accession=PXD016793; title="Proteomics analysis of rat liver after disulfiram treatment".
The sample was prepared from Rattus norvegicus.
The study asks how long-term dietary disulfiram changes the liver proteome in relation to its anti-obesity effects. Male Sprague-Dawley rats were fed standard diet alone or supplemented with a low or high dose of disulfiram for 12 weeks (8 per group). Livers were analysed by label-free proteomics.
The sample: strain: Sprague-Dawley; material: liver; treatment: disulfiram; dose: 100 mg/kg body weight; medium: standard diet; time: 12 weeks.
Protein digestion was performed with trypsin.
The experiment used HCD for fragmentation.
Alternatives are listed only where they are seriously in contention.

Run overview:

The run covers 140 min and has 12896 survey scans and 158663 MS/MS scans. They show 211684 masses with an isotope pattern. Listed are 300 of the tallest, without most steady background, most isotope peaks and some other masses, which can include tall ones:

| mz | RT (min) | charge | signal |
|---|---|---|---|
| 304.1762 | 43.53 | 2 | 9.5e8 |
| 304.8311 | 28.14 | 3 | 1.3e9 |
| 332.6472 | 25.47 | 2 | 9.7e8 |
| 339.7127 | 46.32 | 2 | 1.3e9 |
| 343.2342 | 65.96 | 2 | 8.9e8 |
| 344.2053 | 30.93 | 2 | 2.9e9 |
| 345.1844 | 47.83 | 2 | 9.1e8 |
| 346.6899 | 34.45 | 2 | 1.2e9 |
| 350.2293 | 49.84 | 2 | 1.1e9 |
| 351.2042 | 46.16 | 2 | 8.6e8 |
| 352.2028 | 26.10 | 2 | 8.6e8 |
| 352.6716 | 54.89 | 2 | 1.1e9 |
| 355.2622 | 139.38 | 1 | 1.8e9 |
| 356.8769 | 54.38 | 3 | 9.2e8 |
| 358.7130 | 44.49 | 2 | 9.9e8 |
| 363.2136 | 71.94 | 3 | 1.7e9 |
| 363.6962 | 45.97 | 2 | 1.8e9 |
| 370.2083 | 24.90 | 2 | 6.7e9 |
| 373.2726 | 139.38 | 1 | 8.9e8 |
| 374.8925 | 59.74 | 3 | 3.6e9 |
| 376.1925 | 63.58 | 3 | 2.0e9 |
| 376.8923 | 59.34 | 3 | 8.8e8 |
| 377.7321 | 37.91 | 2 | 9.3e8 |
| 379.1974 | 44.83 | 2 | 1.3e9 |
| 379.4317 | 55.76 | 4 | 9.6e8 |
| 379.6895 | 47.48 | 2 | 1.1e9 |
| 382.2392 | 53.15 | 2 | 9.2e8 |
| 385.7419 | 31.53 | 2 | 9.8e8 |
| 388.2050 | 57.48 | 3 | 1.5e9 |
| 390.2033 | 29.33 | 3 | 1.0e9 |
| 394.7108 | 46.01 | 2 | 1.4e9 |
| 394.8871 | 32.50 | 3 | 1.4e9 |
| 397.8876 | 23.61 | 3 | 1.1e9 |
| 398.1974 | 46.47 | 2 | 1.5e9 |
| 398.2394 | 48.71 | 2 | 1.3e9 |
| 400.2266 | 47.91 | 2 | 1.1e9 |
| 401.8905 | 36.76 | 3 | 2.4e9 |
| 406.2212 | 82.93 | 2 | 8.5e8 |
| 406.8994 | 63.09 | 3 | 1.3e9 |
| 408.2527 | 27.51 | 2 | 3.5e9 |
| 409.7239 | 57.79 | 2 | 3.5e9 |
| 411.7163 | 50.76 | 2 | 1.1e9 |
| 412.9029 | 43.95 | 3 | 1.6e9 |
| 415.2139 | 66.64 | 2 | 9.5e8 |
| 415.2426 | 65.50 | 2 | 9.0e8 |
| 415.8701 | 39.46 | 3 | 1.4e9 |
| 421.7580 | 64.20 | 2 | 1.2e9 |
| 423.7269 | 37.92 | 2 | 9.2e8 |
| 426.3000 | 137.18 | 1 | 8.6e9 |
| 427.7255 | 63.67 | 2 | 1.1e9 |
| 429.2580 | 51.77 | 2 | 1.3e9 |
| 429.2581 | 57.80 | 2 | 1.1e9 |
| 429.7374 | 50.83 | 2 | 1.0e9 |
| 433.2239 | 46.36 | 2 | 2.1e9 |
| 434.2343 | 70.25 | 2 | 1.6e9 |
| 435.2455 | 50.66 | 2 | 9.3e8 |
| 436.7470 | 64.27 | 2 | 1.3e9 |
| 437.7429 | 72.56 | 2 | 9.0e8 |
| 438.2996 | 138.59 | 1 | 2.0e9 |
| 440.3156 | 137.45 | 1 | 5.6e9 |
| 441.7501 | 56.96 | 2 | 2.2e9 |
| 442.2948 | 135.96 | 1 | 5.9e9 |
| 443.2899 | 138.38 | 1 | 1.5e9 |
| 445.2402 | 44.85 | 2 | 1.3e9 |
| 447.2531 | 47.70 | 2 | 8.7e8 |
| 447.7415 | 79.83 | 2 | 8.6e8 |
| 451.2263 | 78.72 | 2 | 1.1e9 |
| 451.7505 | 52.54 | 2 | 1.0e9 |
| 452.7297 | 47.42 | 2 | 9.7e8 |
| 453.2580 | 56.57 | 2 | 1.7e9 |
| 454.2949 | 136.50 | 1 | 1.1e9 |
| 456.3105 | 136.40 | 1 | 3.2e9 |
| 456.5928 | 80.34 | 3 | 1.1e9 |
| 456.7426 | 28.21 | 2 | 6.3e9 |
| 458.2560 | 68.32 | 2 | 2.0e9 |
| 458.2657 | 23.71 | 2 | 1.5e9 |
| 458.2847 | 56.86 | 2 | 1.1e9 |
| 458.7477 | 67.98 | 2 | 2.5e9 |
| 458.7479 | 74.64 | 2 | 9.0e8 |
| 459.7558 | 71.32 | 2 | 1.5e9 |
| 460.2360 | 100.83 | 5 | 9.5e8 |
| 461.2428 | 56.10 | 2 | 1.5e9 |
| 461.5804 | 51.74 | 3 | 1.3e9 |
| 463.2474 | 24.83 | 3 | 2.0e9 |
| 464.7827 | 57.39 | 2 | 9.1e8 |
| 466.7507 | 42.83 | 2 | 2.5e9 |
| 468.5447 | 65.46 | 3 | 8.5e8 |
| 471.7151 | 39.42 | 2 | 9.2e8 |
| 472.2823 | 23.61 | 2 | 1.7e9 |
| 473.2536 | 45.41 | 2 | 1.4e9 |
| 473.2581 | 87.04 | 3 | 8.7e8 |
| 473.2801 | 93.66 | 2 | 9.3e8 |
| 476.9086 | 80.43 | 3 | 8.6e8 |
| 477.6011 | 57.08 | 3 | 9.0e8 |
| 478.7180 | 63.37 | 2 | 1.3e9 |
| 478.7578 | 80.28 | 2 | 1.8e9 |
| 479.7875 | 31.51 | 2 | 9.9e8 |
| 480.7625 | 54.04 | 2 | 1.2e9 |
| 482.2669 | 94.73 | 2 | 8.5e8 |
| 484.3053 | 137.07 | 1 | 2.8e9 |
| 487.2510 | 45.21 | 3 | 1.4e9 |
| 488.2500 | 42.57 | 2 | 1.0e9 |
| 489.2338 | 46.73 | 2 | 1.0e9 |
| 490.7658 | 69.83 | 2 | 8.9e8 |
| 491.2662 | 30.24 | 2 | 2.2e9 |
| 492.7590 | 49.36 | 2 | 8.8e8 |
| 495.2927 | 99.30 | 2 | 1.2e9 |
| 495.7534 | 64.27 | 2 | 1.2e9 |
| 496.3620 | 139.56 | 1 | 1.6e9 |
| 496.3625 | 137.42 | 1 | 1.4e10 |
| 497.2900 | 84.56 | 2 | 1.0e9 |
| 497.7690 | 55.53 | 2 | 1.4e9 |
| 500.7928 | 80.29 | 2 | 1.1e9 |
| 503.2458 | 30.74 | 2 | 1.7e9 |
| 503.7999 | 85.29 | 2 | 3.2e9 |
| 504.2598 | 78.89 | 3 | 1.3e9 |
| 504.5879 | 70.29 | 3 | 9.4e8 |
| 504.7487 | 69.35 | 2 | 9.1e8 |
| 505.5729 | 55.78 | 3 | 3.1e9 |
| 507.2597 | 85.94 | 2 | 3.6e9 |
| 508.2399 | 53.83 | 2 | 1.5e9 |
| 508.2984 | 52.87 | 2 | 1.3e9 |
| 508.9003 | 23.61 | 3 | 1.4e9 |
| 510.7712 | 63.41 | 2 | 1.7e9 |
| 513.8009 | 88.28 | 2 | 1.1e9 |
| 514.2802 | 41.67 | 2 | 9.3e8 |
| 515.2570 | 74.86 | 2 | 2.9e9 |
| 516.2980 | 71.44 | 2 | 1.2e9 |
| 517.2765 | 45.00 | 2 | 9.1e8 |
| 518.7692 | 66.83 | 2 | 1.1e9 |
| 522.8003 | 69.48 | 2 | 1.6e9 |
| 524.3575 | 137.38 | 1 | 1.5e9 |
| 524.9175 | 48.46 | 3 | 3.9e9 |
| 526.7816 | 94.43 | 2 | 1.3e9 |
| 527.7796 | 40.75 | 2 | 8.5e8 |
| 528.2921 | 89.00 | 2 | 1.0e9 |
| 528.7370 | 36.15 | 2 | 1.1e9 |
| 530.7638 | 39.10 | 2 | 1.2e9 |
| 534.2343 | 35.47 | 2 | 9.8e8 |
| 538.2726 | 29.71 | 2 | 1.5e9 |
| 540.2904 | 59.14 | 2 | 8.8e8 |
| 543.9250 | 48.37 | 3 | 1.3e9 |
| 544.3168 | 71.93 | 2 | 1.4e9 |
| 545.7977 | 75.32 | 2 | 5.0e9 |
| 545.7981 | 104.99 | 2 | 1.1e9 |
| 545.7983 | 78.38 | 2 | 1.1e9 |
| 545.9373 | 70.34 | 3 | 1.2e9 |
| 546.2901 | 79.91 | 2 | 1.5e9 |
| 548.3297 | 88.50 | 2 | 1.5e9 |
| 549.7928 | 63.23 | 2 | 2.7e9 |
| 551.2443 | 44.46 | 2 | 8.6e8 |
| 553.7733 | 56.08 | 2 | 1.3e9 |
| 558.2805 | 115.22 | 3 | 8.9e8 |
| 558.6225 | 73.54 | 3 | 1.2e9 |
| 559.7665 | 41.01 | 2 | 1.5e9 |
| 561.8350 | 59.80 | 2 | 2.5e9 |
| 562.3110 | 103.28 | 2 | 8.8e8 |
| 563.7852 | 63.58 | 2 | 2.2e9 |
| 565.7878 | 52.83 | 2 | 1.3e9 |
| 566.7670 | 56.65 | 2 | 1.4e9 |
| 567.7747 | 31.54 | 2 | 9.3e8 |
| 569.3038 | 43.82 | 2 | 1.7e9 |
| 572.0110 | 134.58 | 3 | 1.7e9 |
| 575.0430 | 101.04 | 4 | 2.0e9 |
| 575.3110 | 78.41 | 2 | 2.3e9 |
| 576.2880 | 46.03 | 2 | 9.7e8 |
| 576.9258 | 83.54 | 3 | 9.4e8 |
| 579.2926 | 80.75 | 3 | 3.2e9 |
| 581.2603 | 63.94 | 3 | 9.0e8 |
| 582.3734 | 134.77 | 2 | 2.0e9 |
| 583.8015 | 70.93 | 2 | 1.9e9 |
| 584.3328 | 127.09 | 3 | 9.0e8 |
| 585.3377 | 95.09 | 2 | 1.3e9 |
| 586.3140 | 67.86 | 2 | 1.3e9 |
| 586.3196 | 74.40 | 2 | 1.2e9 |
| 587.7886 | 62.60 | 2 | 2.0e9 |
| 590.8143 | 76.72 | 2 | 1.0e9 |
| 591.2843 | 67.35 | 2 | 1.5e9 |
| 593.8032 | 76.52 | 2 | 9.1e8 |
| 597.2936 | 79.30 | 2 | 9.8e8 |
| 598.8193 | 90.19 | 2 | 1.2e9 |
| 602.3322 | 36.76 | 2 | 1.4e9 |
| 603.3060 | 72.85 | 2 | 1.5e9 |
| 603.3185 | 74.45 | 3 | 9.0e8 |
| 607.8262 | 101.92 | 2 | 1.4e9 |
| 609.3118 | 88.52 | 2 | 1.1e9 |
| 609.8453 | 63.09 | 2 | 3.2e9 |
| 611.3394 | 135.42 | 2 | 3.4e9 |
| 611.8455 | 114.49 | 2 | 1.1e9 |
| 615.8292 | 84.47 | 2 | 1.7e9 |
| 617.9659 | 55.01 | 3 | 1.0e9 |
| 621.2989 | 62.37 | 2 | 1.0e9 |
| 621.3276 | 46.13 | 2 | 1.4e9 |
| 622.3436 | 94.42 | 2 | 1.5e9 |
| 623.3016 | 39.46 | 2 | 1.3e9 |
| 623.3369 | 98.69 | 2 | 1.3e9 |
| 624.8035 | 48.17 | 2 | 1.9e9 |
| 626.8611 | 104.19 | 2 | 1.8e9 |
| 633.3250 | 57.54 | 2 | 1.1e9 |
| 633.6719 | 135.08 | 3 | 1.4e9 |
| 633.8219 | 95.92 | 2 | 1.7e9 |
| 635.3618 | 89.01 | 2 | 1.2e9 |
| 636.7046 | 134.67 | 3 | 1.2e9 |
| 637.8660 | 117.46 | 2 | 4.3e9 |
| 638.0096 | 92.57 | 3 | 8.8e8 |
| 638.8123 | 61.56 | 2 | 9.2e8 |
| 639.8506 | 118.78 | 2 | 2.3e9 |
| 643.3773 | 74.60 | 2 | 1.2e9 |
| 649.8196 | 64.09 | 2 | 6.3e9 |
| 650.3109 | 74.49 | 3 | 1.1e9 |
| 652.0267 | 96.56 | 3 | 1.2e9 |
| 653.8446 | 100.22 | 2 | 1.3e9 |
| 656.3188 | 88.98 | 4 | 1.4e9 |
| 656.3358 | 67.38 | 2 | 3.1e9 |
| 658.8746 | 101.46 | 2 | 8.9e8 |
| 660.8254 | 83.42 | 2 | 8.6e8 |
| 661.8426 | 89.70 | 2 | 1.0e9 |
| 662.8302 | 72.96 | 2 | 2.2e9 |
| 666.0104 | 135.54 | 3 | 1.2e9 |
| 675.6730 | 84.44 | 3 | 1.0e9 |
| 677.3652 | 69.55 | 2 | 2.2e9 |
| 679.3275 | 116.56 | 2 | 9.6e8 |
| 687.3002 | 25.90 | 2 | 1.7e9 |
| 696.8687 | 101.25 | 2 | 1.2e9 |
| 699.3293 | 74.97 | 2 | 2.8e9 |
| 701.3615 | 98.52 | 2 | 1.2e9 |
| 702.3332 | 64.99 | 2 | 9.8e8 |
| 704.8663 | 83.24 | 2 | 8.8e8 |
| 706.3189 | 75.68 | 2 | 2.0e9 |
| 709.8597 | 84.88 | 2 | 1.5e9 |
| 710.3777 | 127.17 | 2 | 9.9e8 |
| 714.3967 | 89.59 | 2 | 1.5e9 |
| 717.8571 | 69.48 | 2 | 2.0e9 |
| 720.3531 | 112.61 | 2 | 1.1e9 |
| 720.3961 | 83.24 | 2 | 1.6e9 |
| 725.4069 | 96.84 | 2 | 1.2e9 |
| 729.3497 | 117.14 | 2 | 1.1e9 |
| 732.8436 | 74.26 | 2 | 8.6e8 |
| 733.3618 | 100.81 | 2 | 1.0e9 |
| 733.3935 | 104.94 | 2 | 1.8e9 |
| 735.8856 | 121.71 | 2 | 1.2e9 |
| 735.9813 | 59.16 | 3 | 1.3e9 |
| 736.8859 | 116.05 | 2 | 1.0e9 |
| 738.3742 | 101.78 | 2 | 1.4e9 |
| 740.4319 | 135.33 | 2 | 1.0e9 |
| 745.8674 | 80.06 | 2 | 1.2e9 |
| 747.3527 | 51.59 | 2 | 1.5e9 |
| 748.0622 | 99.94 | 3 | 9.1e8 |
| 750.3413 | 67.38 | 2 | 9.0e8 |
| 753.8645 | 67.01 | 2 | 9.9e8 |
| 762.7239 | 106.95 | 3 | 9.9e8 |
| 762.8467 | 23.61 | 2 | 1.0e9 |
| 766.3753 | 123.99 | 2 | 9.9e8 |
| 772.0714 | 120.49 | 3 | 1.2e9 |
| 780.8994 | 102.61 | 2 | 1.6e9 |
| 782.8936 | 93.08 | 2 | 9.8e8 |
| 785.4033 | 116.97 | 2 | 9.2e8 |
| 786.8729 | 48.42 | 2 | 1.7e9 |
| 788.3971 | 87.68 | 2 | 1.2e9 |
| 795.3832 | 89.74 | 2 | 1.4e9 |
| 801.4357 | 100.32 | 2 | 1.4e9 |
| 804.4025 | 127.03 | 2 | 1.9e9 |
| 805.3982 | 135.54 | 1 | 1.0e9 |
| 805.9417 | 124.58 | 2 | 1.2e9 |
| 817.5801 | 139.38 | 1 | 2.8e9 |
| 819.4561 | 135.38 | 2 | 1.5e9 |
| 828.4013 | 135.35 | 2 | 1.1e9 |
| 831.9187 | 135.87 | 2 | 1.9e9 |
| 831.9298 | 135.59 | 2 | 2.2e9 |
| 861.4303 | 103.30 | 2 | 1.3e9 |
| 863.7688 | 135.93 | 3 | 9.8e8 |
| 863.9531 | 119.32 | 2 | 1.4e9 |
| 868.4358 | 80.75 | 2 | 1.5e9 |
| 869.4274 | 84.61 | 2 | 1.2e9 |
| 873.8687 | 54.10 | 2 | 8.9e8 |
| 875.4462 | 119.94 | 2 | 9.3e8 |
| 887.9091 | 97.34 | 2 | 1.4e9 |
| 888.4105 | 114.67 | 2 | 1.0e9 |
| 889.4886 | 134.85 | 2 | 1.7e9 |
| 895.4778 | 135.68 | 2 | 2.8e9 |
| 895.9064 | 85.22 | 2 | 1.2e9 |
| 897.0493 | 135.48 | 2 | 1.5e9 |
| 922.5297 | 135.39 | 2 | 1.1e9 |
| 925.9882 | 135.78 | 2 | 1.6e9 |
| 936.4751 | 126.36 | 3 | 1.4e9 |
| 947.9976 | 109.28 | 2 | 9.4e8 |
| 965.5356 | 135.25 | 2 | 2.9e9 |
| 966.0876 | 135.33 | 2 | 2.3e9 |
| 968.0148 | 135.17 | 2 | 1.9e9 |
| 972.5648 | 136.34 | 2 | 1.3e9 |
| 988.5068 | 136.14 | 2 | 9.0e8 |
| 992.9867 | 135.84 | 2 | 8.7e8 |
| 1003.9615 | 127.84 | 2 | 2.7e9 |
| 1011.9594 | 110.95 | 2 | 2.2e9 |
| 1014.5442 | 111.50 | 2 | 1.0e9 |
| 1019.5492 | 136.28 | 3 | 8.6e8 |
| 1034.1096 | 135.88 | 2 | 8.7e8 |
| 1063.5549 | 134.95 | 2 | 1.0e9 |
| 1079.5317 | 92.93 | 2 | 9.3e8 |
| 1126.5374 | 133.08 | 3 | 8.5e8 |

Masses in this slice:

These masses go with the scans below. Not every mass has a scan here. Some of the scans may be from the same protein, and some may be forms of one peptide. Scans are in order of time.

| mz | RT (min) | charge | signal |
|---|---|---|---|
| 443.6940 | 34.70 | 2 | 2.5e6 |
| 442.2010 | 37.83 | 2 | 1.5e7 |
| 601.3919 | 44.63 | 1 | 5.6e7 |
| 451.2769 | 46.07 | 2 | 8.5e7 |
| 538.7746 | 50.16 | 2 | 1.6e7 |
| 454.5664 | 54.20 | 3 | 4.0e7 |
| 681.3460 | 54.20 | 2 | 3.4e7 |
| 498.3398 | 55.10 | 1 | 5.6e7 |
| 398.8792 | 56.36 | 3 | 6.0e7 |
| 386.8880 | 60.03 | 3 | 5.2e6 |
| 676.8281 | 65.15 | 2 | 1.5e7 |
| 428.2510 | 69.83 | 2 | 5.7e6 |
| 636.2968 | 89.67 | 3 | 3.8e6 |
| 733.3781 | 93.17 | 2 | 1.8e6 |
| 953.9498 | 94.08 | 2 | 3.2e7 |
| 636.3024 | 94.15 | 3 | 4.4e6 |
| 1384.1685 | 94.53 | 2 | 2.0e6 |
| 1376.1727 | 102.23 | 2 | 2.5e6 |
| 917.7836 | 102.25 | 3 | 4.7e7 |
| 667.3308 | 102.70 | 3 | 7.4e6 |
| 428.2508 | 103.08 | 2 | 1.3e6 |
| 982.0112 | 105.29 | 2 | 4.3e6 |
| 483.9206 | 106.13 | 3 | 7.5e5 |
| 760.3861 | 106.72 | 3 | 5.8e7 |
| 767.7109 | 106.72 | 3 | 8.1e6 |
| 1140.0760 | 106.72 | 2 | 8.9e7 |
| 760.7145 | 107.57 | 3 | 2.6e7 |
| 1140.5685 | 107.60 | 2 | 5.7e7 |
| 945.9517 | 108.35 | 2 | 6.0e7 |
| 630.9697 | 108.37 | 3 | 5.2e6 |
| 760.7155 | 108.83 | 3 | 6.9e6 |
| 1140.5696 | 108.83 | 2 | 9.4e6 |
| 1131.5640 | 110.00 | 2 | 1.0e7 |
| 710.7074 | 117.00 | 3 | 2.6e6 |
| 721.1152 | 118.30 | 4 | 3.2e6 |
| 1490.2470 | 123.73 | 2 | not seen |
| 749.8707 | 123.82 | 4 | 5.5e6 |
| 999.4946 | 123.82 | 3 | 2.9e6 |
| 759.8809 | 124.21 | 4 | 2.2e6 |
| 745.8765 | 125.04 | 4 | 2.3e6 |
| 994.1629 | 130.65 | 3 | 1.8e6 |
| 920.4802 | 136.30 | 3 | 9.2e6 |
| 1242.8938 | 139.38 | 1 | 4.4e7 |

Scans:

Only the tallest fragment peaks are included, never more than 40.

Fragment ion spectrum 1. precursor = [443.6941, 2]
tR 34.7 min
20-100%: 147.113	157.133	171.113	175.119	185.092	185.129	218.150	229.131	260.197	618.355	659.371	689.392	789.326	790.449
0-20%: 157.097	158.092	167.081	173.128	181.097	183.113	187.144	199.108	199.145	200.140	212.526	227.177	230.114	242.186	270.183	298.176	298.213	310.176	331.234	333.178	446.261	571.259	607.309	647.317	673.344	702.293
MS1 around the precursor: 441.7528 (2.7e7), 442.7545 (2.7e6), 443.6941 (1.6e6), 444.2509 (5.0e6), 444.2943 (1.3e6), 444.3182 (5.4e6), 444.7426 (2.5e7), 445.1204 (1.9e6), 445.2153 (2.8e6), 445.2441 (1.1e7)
Explained peaks:
y1: 147.113
y6: 789.326
b2: 185.092
y2: 310.176
a2: 157.097
y5: 702.293
y4: 571.259
b2-H2O: 167.081
Sequences that fit:
1) PSMTC(+57.02)YK | 0.98

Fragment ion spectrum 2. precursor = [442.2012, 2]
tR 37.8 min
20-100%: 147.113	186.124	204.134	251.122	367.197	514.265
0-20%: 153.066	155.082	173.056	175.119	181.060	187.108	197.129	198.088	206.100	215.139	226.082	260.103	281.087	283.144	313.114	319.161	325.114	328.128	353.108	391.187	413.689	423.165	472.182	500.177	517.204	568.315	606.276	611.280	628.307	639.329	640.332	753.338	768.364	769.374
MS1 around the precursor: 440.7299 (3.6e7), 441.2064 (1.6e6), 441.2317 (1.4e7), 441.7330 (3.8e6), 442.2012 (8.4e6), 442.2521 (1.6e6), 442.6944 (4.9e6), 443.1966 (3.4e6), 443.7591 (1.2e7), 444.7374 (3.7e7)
Explained peaks:
y2: 204.134
y3: 367.197
y1: 147.113
y4: 514.265
y2-H2O: 186.124
b4-NH3: 353.108
y5: 628.307
int. T(-18.01)N: 198.088
y2-NH3: 187.108
y5-NH3: 611.280
int. DT(-18.01)N: 313.114
y7^2+: 413.689
b5-NH3: 500.177
b5: 517.204
b2: 173.056
Sequences that fit:
1) GDT(-18.01)NFYGK | 0.70
2) GD(-18.01)TNFYGK | 0.20
The fragments leave the site open.

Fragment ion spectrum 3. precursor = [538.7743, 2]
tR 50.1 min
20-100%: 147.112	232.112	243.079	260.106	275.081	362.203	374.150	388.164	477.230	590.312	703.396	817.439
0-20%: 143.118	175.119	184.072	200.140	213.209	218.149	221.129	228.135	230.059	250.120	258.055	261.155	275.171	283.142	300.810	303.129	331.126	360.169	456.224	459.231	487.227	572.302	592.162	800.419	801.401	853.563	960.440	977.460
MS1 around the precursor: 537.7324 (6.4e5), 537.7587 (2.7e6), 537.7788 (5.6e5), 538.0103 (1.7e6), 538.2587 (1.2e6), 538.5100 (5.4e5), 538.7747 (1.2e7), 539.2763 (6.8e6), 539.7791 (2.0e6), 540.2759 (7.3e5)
Explained peaks:
y5: 477.230
y4: 362.203
y8: 817.439
y6: 590.312
b2: 260.106
int. C(+57.02)N: 275.081
y7: 703.396
a2: 232.112
y1: 147.112
b3: 374.150
int. C(+57.02)NL: 388.164
y3: 275.171
int. NL: 228.135
y2-H2O: 200.140
y8-NH3: 800.419
y9-NH3: 960.440
y2: 218.149
y6-H2O: 572.302
int. DSGA: 331.126
Sequences that fit:
1) VC(+57.02)NLIDSGAK | 0.99

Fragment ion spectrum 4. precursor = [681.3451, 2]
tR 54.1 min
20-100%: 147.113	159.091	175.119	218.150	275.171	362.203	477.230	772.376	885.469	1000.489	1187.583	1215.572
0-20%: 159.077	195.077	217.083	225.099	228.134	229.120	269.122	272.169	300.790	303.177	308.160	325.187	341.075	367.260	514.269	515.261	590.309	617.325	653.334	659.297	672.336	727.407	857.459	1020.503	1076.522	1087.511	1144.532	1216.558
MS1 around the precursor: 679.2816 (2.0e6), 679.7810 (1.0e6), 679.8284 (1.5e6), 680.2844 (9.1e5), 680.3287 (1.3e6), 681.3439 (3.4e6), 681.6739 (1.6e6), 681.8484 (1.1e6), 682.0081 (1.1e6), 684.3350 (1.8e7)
Relative to scan 3, this peptide measures about 285.14 Da heavier. Shared peaks include scan 3's y1, y2, y3, y4, y5 and y6. Shifted by that mass: that scan's b3 to 659.297 (b5 here).
Explained peaks:
y4: 362.203
b8: 1000.489
y1: 147.113
b6: 772.376
b11: 1215.572
b7: 885.469
y3: 275.171
y5: 477.230
y2: 218.150
a11: 1187.583
b10: 1144.532
p-H2O^2+: 672.336
b5: 659.297
b9: 1087.511
b2-NH3: 269.122
y6: 590.309
y10: 1076.522
int. ID: 229.120
int. NL: 228.134
Sequences that fit:
1) ERVC(+57.02)NLIDSGAK | 0.99

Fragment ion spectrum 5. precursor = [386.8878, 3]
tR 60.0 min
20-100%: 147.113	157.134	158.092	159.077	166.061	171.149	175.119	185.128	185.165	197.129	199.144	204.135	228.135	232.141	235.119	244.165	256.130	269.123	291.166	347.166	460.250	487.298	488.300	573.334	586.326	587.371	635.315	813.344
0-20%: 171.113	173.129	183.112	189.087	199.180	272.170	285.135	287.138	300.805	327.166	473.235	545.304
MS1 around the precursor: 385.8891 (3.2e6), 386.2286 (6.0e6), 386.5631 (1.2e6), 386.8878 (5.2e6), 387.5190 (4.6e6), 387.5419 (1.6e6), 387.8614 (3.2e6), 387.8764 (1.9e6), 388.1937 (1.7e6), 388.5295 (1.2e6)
Explained peaks:
y2: 232.141
y1: 175.119
y4: 460.250
y3: 347.166
y1-NH3: 158.092
b6: 586.326
y5: 573.334
b5: 473.235
Sequences that fit:
1) KEGASILLDGR | 0.99

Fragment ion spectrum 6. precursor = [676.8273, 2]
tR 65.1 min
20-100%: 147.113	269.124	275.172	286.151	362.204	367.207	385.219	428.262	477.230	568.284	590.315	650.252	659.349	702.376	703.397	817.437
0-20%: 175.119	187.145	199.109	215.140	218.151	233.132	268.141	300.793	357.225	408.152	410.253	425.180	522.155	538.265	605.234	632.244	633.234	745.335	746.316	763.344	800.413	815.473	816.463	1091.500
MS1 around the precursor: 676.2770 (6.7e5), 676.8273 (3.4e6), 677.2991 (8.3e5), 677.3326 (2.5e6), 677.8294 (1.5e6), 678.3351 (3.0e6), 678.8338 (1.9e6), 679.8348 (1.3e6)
Against scan 4, this peptide measures about 9.04 Da lighter. Shared peaks include scan 4's y1, y2, y3, y4, y5 and y6. Shifted by that mass: that scan's b5 to 650.252, b6 to 763.344.
Explained peaks:
y5: 477.230
b2: 286.151
y6: 590.315
y4: 362.204
y7: 703.397
b2-NH3: 269.124
y8: 817.437
b3: 385.219
y1: 147.113
b5: 650.252
y3: 275.172
b3-H2O: 367.207
a3: 357.225
b5-H2O: 632.244
y2: 218.151
b2-H2O: 268.141
b6-NH3: 746.316
b5-NH3: 633.234
b6-H2O: 745.335
b6: 763.344
y8-NH3: 800.413
Sequences that fit:
1) ERVC(+47.98)NLIDSGAK | 0.90

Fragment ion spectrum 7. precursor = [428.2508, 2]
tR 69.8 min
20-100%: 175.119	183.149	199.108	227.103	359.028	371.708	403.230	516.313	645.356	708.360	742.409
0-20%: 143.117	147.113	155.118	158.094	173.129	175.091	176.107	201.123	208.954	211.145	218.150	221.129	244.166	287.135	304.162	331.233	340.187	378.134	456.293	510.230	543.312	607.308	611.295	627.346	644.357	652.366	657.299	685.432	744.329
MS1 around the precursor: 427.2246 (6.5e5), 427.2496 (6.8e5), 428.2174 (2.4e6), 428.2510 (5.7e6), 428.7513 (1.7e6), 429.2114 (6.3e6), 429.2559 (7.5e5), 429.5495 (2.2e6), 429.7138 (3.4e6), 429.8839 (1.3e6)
Explained peaks:
y5: 645.356
y4: 516.313
y6: 742.409
y6^2+: 371.708
int. PE-CO: 199.108
int. PE: 227.103
y1: 175.119
y3: 403.230
a2: 183.149
b3: 340.187
b2: 211.145
y5-H2O: 627.346
y2: 304.162
y2-NH3: 287.135
y1-NH3: 158.094
Sequences that fit:
1) LPELVER | 0.98

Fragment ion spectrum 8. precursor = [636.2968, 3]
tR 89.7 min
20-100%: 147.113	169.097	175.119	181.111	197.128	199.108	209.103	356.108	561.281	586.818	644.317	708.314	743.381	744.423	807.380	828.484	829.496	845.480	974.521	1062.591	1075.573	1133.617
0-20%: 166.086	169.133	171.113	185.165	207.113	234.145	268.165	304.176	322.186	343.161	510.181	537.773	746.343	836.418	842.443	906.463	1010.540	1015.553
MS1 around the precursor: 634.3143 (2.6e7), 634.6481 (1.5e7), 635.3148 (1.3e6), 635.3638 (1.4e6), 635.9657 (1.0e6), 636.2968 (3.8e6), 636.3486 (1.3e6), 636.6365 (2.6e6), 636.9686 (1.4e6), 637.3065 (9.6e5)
Explained peaks:
y5: 561.281
y1: 175.119
y7: 807.380
y6: 708.314
y7-CH4SO: 743.381
b3-H2O: 356.108
y6-CH4SO: 644.317
int. SSPA: 343.161
y8: 906.463
y10-CH4SO: 1010.540
y10^2+: 537.773
int. PAV: 268.165
Sequences that fit:
1) EEDATLSSPAVVM(+15.99)PTMGR | 0.90

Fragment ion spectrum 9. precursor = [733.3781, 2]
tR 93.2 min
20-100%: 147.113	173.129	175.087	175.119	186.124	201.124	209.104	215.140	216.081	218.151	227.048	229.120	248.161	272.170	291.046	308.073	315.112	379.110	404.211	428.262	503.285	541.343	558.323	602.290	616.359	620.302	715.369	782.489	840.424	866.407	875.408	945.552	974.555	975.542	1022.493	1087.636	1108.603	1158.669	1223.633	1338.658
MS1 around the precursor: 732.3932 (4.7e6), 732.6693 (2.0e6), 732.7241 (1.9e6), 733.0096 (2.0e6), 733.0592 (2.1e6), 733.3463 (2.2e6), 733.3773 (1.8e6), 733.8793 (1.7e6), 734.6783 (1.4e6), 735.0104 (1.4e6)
Explained peaks:
b3: 379.110
y10: 974.555
b2: 308.073
y4: 404.211
y1: 147.113
y2-NH3: 201.124
y12: 1158.669
y6: 616.359
y11: 1087.636
b3-CH4SO: 315.112
y2: 218.151
y5: 503.285
Sequences that fit:
1) C(+57.02)M(+15.99)ALSTAVLVGEAK | 0.90

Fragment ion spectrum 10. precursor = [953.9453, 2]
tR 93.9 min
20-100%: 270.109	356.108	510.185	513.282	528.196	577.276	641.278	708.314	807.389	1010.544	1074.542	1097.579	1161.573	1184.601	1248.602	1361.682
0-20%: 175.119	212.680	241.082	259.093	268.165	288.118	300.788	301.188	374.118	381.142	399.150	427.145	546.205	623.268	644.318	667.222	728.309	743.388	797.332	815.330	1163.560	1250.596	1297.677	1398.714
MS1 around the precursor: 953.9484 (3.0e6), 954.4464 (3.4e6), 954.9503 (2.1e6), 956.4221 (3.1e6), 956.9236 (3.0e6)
Same neutral mass as scan 8, in a different charge state, but 4 min later. A modification may sit on another residue here, which would move the fragments between the two sites. The peaks in common include that scan's y1, y6 and y7.
Explained peaks:
y10: 1074.542
y12: 1248.602
y10-CH4SO: 1010.544
y5: 577.276
y11: 1161.573
y12-CH4SO: 1184.601
y6: 708.314
y7: 807.389
y13: 1361.682
b5-H2O: 528.196
b3-H2O: 356.108
y11-CH4SO: 1097.579
b6-H2O: 641.278
int. DAT-H2O: 270.109
b2-H2O: 241.082
y6-CH4SO: 644.318
b4-H2O: 427.145
b5: 546.205
b3: 374.118
y1: 175.119
int. PAV: 268.165
int. DAT: 288.118
b2: 259.093
y7-CH4SO: 743.388
b7-H2O: 728.309
b8-H2O: 815.330
Sequences that fit:
1) EEDATLSSPAVVMPTM(+15.99)GR | 0.99

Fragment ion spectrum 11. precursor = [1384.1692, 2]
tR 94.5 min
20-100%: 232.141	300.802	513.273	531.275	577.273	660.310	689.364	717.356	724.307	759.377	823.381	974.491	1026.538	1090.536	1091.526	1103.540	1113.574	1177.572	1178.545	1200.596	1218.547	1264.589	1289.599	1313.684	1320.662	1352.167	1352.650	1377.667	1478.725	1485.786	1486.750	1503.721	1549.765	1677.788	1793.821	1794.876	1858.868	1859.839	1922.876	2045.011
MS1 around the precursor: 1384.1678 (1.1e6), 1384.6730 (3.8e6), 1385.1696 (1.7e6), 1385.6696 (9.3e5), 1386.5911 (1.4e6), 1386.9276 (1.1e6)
Explained peaks:
b10: 1218.547
y5: 577.273
y10: 1090.536
y10-CH4SO: 1026.538
y12-CH4SO: 1200.596
p-CH4SO^2+: 1352.167
b8: 974.491
y12: 1264.589
b5-H2O: 513.273
y15: 1549.765
y7-CH4SO: 759.377
b9: 1103.540
y6-CH4SO: 660.310
y6: 724.307
y13: 1377.667
b6: 717.356
y11: 1177.572
y7: 823.381
y18-CH4SO: 1858.868
y2: 232.141
y14: 1478.725
y18: 1922.876
b13: 1503.721
y11-CH4SO: 1113.574
y13-CH4SO: 1313.684
y17: 1793.821
b5: 531.275
b11: 1289.599
b15: 1677.788
Sequences that fit:
1) TITSQWKEEDATLSSPAVVM(+15.99)PTM(+15.99)GR | 0.99

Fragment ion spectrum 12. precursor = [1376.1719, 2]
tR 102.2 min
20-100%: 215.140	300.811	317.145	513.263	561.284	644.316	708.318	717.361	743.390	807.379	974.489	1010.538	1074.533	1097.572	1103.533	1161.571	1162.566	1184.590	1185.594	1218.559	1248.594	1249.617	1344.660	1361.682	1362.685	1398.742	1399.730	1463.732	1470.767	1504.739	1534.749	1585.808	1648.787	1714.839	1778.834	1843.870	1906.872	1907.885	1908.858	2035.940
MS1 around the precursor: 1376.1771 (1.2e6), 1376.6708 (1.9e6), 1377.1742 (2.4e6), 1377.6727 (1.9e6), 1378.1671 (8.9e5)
Compared with scan 11, this peptide measures about 15.99 Da lighter. Shared peaks include scan 11's b6, b8, b9 and b10. Shifted by that mass: scan 11's y5 to 561.284, y6 to 708.318, y7 to 807.379, y10 to 1074.533, y11 to 1161.571.
Explained peaks:
y5: 561.284
y13-NH3: 1344.660
y10: 1074.533
y18 13C: 1907.885
b10: 1218.559
y7: 807.379
y10-CH4SO: 1010.538
y12: 1248.594
y11 13C: 1162.566
b8: 974.489
y6: 708.318
y6-CH4SO: 644.316
y13 13C: 1362.685
y16: 1648.787
y11: 1161.571
b6: 717.361
y18: 1906.872
y11-CH4SO: 1097.572
y13: 1361.682
b5-H2O: 513.263
b9: 1103.533
y14-CH4SO: 1398.742
int. TSQ: 317.145
b2: 215.140
Sequences that fit:
1) TITSQWKEEDATLSSPAVVM(+15.99)PTMGR | 0.90
2) TITSQWKEEDATLSSPAVVMPTM(+15.99)GR | 0.10
The fragments leave the site open.

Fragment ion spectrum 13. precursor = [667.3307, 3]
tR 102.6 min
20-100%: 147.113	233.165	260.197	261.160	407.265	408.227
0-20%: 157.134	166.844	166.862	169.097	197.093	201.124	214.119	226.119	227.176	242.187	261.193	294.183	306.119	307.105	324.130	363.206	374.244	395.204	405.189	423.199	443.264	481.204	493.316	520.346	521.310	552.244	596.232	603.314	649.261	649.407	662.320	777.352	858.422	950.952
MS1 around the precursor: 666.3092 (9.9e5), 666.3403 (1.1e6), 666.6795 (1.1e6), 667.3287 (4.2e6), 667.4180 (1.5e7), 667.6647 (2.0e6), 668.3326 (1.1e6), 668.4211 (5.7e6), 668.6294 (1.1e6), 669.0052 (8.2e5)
Explained peaks:
y1: 147.113
b2: 214.119
y4: 443.264
b2-NH3: 197.093
y17^2+: 858.422
y19^2+: 950.952
y2-NH3: 201.124
Sequences that fit:
1) VNAGDQPGADLGPLITPQAK and a calcium ion in place of two protons (+37.947 Da), position not fixed by the fragments | 0.30

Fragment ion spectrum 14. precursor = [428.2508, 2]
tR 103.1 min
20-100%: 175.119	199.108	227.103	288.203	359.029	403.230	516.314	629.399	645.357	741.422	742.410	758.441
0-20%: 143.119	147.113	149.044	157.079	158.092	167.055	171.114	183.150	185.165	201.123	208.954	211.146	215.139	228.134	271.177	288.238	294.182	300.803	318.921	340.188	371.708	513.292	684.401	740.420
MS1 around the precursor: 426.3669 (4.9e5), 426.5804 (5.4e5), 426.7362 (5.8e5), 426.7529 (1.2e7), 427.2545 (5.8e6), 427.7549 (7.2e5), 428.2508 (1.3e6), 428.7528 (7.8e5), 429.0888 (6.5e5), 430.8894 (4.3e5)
The same precursor as scan 7, but 33 min later. Recurring here: scan 7's b2, b3, y1, y3, y4, y5, y6 and y6^2+.
Explained peaks:
y4: 516.314
y5: 645.357
y1: 175.119
y6: 742.410
y3: 403.230
y6^2+: 371.708
b3: 340.188
a2: 183.150
b2: 211.146
y1-NH3: 158.092
Sequences that fit:
1) LPELVER | 0.80
2) PLEVELR | 0.15

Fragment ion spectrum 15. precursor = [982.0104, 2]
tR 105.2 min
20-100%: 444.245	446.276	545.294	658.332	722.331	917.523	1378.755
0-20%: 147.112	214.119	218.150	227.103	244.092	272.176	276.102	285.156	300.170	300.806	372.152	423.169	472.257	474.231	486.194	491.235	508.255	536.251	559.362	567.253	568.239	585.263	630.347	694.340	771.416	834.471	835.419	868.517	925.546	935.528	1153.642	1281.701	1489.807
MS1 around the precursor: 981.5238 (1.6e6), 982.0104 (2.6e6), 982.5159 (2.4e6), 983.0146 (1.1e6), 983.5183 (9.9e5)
Explained peaks:
y14: 1378.755
y4: 444.245
y5: 545.294
y9: 925.546
b2: 214.119
y8: 868.517
y1: 147.112
y2: 218.150
y13: 1281.701
b6: 585.263
b6-NH3: 568.239
int. AGD: 244.092
b3: 285.156
int. AGDQ: 372.152
y11: 1153.642
y15-NH3: 1489.807
b6-H2O: 567.253
Sequences that fit:
1) VNAGDQPGADLGPLITPQ(+0.98)AK | 0.98

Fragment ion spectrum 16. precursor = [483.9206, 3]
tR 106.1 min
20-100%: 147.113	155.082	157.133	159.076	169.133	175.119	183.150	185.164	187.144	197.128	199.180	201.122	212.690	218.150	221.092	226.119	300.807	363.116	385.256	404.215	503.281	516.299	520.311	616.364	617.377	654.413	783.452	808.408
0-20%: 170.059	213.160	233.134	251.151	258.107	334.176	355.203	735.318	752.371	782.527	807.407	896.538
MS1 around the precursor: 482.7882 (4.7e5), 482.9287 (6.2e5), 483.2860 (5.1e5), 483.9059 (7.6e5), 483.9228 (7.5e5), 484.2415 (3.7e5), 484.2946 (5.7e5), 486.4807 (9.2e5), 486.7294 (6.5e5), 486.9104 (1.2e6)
Relative to scan 9, the neutral mass is about 16.00 Da lighter. The peaks in common include that scan's y1, y2, y4, y5 and y6. Moved by the same mass: that scan's b3 to 363.116.
Explained peaks:
y1: 147.113
y4: 404.215
y5: 503.281
y6: 616.364
b3: 363.116
y2: 218.150
y2-NH3: 201.122
int. GEA: 258.107
b7: 735.318
Sequences that fit:
1) C(+57.02)MALSTAVLVGEAK | 0.99

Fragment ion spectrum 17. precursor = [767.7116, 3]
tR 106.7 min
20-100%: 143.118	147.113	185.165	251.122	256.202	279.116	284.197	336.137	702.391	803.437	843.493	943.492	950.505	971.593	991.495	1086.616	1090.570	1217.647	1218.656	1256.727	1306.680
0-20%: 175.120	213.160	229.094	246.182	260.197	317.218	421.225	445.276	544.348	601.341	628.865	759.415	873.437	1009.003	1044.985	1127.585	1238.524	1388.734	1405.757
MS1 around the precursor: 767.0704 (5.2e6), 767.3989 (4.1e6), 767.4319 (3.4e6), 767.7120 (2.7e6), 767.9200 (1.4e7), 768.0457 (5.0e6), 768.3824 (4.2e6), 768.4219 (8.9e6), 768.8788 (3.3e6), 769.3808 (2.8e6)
Explained peaks:
y12-NH3: 1218.656
y9: 950.505
a2: 185.165
y7: 702.391
y8: 803.437
y12-H2O: 1217.647
int. GNG: 229.094
y20^2+: 1044.985
b12: 1238.524
y1: 175.120
y6: 601.341
y14-H2O: 1388.734
b2: 213.160
Sequences that fit:
1) IVNDNPYGNGTAIFTTNGAIAR and a sodium ion in place of a proton (+21.982 Da), position not fixed by the fragments | 0.40

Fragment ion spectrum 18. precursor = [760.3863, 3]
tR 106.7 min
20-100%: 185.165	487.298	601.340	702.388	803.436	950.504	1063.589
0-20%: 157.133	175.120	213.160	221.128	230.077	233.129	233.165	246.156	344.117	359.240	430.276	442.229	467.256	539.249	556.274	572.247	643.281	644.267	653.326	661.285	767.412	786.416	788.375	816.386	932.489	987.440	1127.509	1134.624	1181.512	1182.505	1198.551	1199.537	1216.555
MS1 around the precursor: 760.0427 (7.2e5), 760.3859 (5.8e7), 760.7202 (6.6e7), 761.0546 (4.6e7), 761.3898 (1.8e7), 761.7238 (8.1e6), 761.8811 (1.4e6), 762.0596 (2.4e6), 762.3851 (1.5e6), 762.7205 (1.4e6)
Explained peaks:
y9: 950.504
y8: 803.436
y7: 702.388
y6: 601.340
a2: 185.165
y10: 1063.589
y5: 487.298
b2: 213.160
y11: 1134.624
y2: 246.156
b5: 556.274
y9-H2O: 932.489
y1: 175.120
b12: 1216.555
b12-NH3: 1199.537
y3: 359.240
int. ND: 230.077
b4: 442.229
b11-H2O: 1127.509
int. NDN: 344.117
b5-NH3: 539.249
b12-H2O: 1198.551
b7: 816.386
y4: 430.276
y8-NH3: 786.416
b6: 653.326
Sequences that fit:
1) IVNDNPYGNGTAIFTTNGAIAR | 0.99

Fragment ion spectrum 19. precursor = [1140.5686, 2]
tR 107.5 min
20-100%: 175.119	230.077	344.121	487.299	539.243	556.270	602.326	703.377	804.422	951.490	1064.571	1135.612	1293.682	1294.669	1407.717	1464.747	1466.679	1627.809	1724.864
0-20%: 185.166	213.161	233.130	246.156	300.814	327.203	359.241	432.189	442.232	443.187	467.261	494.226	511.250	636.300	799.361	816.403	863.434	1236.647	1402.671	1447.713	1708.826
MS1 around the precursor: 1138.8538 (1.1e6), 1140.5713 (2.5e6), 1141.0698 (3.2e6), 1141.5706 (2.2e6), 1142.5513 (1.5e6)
Compared with scan 18, the neutral mass is about 0.99 Da heavier. The peaks in common include scan 18's b2, b4, b5, y1, y2, y3 and y5. Moved by the same mass: that scan's y6 to 602.326, y7 to 703.377, y8 to 804.422, y9 to 951.490, y10 to 1064.571.
Explained peaks:
y5: 487.299
y9: 951.490
y17: 1724.864
y13: 1293.682
y15: 1464.747
y6: 602.326
y8: 804.422
y11: 1135.612
y10: 1064.571
y14: 1407.717
int. NDN: 344.121
y7: 703.377
int. ND: 230.077
b5: 556.270
b5-NH3: 539.243
y1: 175.119
y16: 1627.809
a2: 185.166
b2: 213.161
y2: 246.156
b4: 442.232
b3: 327.203
int. NPYG: 432.189
y3: 359.241
b7-NH3: 799.361
int. VNDN: 443.187
y15-NH3: 1447.713
b6-NH3: 636.300
Sequences that fit:
1) IVNDNPYGNGTAIFTTN(+0.98)GAIAR | 0.99

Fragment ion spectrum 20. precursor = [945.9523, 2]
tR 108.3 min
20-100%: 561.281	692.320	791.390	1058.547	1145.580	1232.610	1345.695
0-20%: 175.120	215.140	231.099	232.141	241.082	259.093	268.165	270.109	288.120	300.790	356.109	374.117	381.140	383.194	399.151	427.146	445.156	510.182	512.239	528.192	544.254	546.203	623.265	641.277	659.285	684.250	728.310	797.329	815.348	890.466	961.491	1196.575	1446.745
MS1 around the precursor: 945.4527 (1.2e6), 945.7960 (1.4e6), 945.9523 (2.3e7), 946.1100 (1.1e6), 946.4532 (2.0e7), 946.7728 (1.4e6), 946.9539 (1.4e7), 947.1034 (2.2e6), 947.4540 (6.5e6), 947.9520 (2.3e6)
Compared with scan 8, this peptide measures about 15.98 Da lighter. Shared peaks include that scan's y1 and y5. Shifted by that mass: scan 8's y6 to 692.320, y7 to 791.390, y8 to 890.466.
Explained peaks:
y10: 1058.547
y12: 1232.610
y11: 1145.580
y5: 561.281
y13: 1345.695
y6: 692.320
y7: 791.390
b5-H2O: 528.192
b3-H2O: 356.109
y14: 1446.745
b2-H2O: 241.082
int. DAT-H2O: 270.109
y8: 890.466
b6-H2O: 641.277
b5: 546.203
b3: 374.117
b4-H2O: 427.146
int. PAV: 268.165
b7-H2O: 728.310
b6: 659.285
int. TL: 215.140
b2: 259.093
int. DAT: 288.120
b4: 445.156
y1: 175.120
b8-H2O: 815.348
y5-NH3: 544.254
a2: 231.099
y9: 961.491
y2: 232.141
Sequences that fit:
1) EEDATLSSPAVVMPTMGR | 0.99

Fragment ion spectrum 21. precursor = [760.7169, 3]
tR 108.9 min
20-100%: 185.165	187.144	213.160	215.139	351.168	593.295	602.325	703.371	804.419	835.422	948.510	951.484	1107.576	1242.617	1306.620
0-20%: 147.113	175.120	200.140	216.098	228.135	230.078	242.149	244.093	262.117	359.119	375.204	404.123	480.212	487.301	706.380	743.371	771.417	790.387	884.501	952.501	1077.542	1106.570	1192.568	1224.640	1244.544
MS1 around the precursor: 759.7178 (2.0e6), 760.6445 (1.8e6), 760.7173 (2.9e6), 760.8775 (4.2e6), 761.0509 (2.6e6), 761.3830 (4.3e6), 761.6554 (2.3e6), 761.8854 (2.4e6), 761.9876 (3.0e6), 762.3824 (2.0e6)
Same neutral mass as scan 19, at another charge. The peaks in common include scan 19's b2, y1, y5, y6, y7, y8 and y9.
Explained peaks:
a2: 185.165
y7: 703.371
y8: 804.419
y9: 951.484
y6: 602.325
b2: 213.160
y1: 175.120
y5: 487.301
int. GAI: 242.149
int. N(+0.98)GA: 244.093
Sequences that fit:
1) IVNDNPYGNGTAIFTTN(+0.98)GAIAR | 0.90

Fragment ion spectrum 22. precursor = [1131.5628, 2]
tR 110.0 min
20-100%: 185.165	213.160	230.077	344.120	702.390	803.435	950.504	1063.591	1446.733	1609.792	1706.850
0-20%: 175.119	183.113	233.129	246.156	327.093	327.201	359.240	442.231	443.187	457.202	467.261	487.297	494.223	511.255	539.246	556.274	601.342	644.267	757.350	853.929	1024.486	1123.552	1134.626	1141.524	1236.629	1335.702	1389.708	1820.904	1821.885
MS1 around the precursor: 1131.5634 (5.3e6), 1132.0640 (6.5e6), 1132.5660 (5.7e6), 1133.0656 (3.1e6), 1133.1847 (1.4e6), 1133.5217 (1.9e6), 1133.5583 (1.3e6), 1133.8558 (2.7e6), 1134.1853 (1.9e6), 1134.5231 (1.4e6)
Relative to scan 18, the neutral mass is about 17.03 Da lighter. Recurring here: scan 18's y3, y5, y6, y7, y8, y9, y10 and y11.
Explained peaks:
y17: 1706.850
y9: 950.504
y15: 1446.733
y8: 803.435
y10: 1063.591
y16: 1609.792
b2: 213.160
int. NDN: 344.120
a2: 185.165
int. ND: 230.077
y7: 702.390
y2: 246.156
y14: 1389.708
b4: 442.231
b5: 556.274
y1: 175.119
y17^2+: 853.929
b5-NH3: 539.246
y6: 601.342
y5: 487.297
y11: 1134.626
y18: 1820.904
b3: 327.201
y3: 359.240
int. VNDN: 443.187
Sequences that fit:
1) IVNDNPYGN(-17.03)GTAIFTTNGAIAR | 0.70

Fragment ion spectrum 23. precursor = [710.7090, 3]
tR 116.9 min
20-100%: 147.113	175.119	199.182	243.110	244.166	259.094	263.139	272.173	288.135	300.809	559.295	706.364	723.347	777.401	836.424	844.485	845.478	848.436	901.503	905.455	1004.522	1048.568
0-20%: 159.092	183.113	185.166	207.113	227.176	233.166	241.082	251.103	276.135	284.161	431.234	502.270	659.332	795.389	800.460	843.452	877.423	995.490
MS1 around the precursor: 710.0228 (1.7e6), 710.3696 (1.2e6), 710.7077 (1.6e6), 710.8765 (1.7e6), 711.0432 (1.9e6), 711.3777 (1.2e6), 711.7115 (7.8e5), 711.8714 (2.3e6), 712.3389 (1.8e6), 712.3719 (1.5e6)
Explained peaks:
y10: 905.455
y6: 559.295
y1: 175.119
y7: 706.364
y11: 1004.522
y8: 777.401
y9: 848.436
y5: 502.270
y4: 431.234
int. AFG: 276.135
b9-H2O: 995.490
Sequences that fit:
1) ANKENTLNQLVGAAFGAAGQR | 0.90

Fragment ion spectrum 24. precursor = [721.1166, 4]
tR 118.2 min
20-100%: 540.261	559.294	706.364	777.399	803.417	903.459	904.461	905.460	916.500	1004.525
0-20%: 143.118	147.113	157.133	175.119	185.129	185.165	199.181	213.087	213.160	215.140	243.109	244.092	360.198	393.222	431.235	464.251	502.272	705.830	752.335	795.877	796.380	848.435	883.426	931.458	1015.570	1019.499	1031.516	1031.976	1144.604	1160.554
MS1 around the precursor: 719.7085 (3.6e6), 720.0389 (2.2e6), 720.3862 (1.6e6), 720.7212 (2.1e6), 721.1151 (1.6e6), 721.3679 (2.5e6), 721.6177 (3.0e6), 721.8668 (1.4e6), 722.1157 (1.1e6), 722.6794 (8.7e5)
Compared with scan 23, this peptide measures about 751.33 Da heavier. The peaks in common include scan 23's y4, y5, y6, y7, y8, y9, y10 and y11.
Explained peaks:
y10: 905.460
y6: 559.294
y7: 706.364
b5: 540.261
y11: 1004.525
y8: 777.399
y1: 175.119
b4: 393.222
y5: 502.272
y4: 431.235
int. NQ: 243.109
y3: 360.198
y9: 848.435
b7: 752.335
int. EN: 244.092
int. LV: 213.160
int. TL: 215.140
int. LV-CO: 185.165
int. PD: 213.087
Sequences that fit:
1) HGVVM(+15.99)PDANKENTLNQLVGAAFGAAGQR | 0.90

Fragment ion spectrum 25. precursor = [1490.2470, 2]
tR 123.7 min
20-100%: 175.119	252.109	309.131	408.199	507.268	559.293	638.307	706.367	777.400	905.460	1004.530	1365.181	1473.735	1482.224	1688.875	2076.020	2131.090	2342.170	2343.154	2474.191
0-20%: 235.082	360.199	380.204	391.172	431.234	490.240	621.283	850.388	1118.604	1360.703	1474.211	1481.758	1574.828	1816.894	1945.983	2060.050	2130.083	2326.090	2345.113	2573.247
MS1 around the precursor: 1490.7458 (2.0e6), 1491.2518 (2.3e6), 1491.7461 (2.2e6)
Compared with scan 23, the neutral mass is about 849.37 Da heavier. Shared peaks include scan 23's y1, y4, y6, y7, y8, y10 and y11.
Explained peaks:
b5: 507.268
b6: 638.307
y10: 905.460
b4: 408.199
b2: 252.109
b3: 309.131
y11: 1004.530
y6: 559.293
y23: 2342.170
y1: 175.119
y7: 706.367
y8: 777.400
b8: 850.388
b5-NH3: 490.240
y3: 360.199
a4: 380.204
b4-NH3: 391.172
y4: 431.234
b6-NH3: 621.283
b2-NH3: 235.082
Sequences that fit:
1) NHGVVMPDANKENTLNQLVGAAFGAAGQR | 0.99

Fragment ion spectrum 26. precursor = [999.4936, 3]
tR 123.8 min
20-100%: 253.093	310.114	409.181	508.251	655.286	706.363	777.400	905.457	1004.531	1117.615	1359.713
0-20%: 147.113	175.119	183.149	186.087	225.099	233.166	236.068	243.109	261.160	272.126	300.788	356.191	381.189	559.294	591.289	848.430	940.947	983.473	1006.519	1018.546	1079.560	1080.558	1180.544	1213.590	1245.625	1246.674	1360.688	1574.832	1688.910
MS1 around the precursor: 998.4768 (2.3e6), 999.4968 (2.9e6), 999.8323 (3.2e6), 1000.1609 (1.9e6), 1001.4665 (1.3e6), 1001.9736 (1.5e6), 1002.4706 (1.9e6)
Against scan 25, this peptide measures about 16.98 Da heavier. The peaks in common include scan 25's y1, y6, y7, y8, y10 and y11. Moved by the same mass: scan 25's b6 to 655.286.
Explained peaks:
y10: 905.457
y11: 1004.531
b2: 253.093
b6: 655.286
b4: 409.181
b5: 508.251
y12: 1117.615
b3: 310.114
y14: 1359.713
y7: 706.363
y8: 777.400
y9: 848.430
y6: 559.294
a4: 381.189
y1: 175.119
int. AN: 186.087
int. LNQ: 356.191
b6-CH4SO: 591.289
a2: 225.099
int. NQ: 243.109
b11: 1180.544
b2-NH3: 236.068
Sequences that fit:
1) N(+0.98)HGVVM(+15.99)PDANKENTLNQLVGAAFGAAGQR | 0.95

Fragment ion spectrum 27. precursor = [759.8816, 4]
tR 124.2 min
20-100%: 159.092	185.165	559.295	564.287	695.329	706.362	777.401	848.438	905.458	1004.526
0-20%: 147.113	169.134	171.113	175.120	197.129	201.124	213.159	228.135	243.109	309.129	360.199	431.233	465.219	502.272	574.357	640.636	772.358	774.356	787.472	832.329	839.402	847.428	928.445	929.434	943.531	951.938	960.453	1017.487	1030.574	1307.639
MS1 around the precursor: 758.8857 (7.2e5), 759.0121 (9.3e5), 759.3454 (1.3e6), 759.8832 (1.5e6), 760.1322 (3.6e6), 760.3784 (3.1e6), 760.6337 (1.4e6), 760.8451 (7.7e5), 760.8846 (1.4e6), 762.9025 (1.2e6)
Explained peaks:
y10: 905.458
y7: 706.362
y6: 559.295
b6: 695.329
y11: 1004.526
y8: 777.401
b5: 564.287
y9: 848.438
int. LV-CO: 185.165
y3: 360.199
int. NQ: 243.109
b17^2+: 960.453
b2: 309.129
y5: 502.272
b17^3+: 640.636
b4: 465.219
y1: 175.120
b15^2+: 839.402
b17-NH3^2+: 951.938
int. LV: 213.159
y4: 431.233
int. LN: 228.135
Sequences that fit:
1) NH(+57.02)GVVMPDANKENTLNQLVGAAFGAAGQR | 0.45
2) (+57.02)-NHGVVMPDANKENTLNQLVGAAFGAAGQR | 0.25
The fragments leave the site open.

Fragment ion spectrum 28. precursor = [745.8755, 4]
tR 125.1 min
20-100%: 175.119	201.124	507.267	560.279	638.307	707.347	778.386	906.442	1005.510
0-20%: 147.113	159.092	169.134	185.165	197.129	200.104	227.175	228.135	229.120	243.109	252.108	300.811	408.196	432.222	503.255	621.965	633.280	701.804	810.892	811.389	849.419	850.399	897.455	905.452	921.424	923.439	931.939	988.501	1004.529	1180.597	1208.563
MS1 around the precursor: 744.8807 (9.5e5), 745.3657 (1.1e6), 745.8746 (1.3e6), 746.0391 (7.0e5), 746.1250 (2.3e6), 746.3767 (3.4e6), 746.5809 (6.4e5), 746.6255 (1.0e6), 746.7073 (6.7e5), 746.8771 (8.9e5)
Relative to scan 25, this peptide measures about 0.99 Da heavier. The peaks in common include scan 25's b2, b4, b5, b6, b8 and y1. Moved by the same mass: that scan's y4 to 432.222, y6 to 560.279, y7 to 707.347, y8 to 778.386, y10 to 906.442.
Explained peaks:
y10: 906.442
y6: 560.279
y7: 707.347
y11: 1005.510
b6: 638.307
b5: 507.267
y8: 778.386
y1: 175.119
b2: 252.108
b4: 408.196
y9: 849.419
int. NQ: 243.109
b17^2+: 931.939
b8: 850.399
y5: 503.255
b17-NH3^2+: 923.439
b9: 921.424
b15^2+ 13C: 811.389
int. LN: 228.135
y4: 432.222
b18^2+: 988.501
int. GAA: 200.104
b15^2+: 810.892
Sequences that fit:
1) NHGVVMPDANKENTLNQLVGAAFGAAGQ(+0.98)R | 0.95

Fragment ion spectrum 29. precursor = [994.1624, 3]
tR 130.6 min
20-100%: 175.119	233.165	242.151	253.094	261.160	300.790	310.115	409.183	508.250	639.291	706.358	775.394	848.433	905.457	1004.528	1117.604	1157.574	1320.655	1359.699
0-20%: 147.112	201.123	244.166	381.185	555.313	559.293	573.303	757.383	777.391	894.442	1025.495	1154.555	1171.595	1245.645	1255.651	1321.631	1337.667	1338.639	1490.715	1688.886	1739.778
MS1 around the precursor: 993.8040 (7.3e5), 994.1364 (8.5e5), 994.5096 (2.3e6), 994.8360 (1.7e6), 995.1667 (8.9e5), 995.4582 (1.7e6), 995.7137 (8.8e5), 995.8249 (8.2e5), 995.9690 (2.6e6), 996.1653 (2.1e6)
Compared with scan 25, this peptide measures about 0.99 Da heavier. The peaks in common include that scan's y1, y6, y7, y8, y10 and y11. Moved by the same mass: that scan's b2 to 253.094, b3 to 310.115, b4 to 409.183, b5 to 508.250, b6 to 639.291.
Explained peaks:
y10: 905.457
y11: 1004.528
b2: 253.094
b5: 508.250
b4: 409.183
b6: 639.291
b3: 310.115
y12: 1117.604
y14: 1359.699
y9: 848.433
y7: 706.358
y1: 175.119
int. QL: 242.151
y8: 777.391
y6: 559.293
a4: 381.185
y23^2+: 1171.595
Sequences that fit:
1) N(+0.98)HGVVMPDANKENTLNQLVGAAFGAAGQR | 0.98

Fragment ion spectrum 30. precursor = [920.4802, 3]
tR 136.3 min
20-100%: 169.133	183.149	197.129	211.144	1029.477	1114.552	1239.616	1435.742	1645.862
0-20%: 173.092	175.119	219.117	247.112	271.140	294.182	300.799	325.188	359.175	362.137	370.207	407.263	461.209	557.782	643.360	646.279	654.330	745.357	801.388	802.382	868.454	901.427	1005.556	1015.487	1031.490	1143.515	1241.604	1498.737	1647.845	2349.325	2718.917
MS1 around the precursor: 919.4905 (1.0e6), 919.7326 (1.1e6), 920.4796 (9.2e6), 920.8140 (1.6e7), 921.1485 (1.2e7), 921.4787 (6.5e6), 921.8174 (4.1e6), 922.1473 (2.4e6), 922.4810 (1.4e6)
Explained peaks:
y11: 1239.616
y9: 1029.477
y13: 1435.742
int. PI-CO: 183.149
int. VP-CO: 169.133
int. PI: 211.144
int. VP: 197.129
y15: 1645.862
b11: 1114.552
b10: 1015.487
b8: 802.382
y6: 654.330
y7: 801.388
int. GVN: 271.140
b9: 901.427
b7: 745.357
int. VGVN: 370.207
int. VPIP: 407.263
b3: 362.137
y1: 175.119
b2: 247.112
a2: 219.117
b4: 461.209
int. PVP: 294.182
b6: 646.279
Sequences that fit:
1) M(+15.99)VDVGQVGVNVPIPVPLPMFSFTGSR | 0.99

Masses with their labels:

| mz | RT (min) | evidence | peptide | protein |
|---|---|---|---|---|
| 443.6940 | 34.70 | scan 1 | PSMTC(+57.02)YK | Aldh6a1 |
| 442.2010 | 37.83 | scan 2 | GDT(-18.01)NFYGK (site uncertain) | Aldh6a1 |
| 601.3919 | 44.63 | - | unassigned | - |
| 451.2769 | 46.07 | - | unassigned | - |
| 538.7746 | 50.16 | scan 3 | VC(+57.02)NLIDSGAK | Aldh6a1 |
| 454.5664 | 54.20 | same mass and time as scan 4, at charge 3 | ERVC(+57.02)NLIDSGAK | Aldh6a1 |
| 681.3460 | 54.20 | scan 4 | ERVC(+57.02)NLIDSGAK | Aldh6a1 |
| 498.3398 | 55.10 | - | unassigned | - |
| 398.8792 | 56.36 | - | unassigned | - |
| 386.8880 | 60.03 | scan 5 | KEGASILLDGR | Aldh6a1 |
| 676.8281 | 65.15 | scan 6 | ERVC(+47.98)NLIDSGAK | Aldh6a1 |
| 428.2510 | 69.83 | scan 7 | LPELVER | Aldh6a1 |
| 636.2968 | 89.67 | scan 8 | EEDATLSSPAVVM(+15.99)PTMGR | Aldh6a1 |
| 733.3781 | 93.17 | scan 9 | C(+57.02)M(+15.99)ALSTAVLVGEAK | Aldh6a1 |
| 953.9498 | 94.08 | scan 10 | EEDATLSSPAVVMPTM(+15.99)GR | Aldh6a1 |
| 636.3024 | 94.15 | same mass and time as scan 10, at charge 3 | EEDATLSSPAVVMPTM(+15.99)GR | Aldh6a1 |
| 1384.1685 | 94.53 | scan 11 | TITSQWKEEDATLSSPAVVM(+15.99)PTM(+15.99)GR | Aldh6a1 |
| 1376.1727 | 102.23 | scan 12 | TITSQWKEEDATLSSPAVVM(+15.99)PTMGR (site uncertain) | Aldh6a1 |
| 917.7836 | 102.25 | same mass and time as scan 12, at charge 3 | TITSQWKEEDATLSSPAVVM(+15.99)PTMGR (site uncertain) | Aldh6a1 |
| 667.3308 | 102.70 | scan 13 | VNAGDQPGADLGPLITPQAK with a calcium ion in place of two protons (+37.947 Da); the site is not settled (only a guess) | Aldh6a1, if the peptide is right |
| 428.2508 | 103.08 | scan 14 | LPELVER (uncertain) | Aldh6a1, if the peptide is right |
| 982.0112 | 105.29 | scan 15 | VNAGDQPGADLGPLITPQ(+0.98)AK | Aldh6a1 |
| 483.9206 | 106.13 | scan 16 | C(+57.02)MALSTAVLVGEAK | Aldh6a1 |
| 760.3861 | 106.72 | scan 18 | IVNDNPYGNGTAIFTTNGAIAR | Aldh6a1 |
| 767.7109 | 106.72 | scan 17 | IVNDNPYGNGTAIFTTNGAIAR with a sodium ion in place of a proton (+21.982 Da) (unlocalised) (only a guess) | Aldh6a1, if the peptide is right |
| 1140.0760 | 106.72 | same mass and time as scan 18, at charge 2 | IVNDNPYGNGTAIFTTNGAIAR | Aldh6a1 |
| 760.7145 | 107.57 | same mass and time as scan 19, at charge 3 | IVNDNPYGNGTAIFTTN(+0.98)GAIAR | Aldh6a1 |
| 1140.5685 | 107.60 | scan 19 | IVNDNPYGNGTAIFTTN(+0.98)GAIAR | Aldh6a1 |
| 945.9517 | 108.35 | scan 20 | EEDATLSSPAVVMPTMGR | Aldh6a1 |
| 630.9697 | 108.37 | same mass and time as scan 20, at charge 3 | EEDATLSSPAVVMPTMGR | Aldh6a1 |
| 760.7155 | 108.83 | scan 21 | IVNDNPYGNGTAIFTTN(+0.98)GAIAR | Aldh6a1 |
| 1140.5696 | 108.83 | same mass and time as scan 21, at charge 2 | IVNDNPYGNGTAIFTTN(+0.98)GAIAR | Aldh6a1 |
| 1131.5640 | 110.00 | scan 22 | IVNDNPYGN(-17.03)GTAIFTTNGAIAR (uncertain) | Aldh6a1, if the peptide is right |
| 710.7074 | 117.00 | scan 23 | ANKENTLNQLVGAAFGAAGQR | Aldh6a1 |
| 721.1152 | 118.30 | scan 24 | HGVVM(+15.99)PDANKENTLNQLVGAAFGAAGQR | Aldh6a1 |
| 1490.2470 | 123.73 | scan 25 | NHGVVMPDANKENTLNQLVGAAFGAAGQR | Aldh6a1 |
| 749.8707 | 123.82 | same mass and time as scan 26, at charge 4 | N(+0.98)HGVVM(+15.99)PDANKENTLNQLVGAAFGAAGQR | Aldh6a1 |
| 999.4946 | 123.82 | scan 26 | N(+0.98)HGVVM(+15.99)PDANKENTLNQLVGAAFGAAGQR | Aldh6a1 |
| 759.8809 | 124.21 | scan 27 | NH(+57.02)GVVMPDANKENTLNQLVGAAFGAAGQR (only a guess) | Aldh6a1, if the peptide is right |
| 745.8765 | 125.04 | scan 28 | NHGVVMPDANKENTLNQLVGAAFGAAGQ(+0.98)R | Aldh6a1 |
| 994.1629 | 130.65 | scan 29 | N(+0.98)HGVVMPDANKENTLNQLVGAAFGAAGQR | Aldh6a1 |
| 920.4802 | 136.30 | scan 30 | M(+15.99)VDVGQVGVNVPIPVPLPMFSFTGSR | Aldh6a1 |
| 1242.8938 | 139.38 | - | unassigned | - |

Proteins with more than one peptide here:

- Scans 1, 2, 3, 4, 5, 6, 7, 8, 9, 10, 11, 12, 15, 16, 18, 19, 20, 21, 23, 24, 25, 26, 28, 29 and 30: 15 peptides of Methylmalonate-semialdehyde/malonate-semialdehyde dehydrogenase [acylating], mitochondrial (Aldh6a1, Q02253). These scans cover residues 288-330, 333-339, 345-386, 409-415, 437-458, 463-488, 493-500 and 511-535 of its 535 residues. Scans 13, 14, 17, 22 and 27 may belong here too.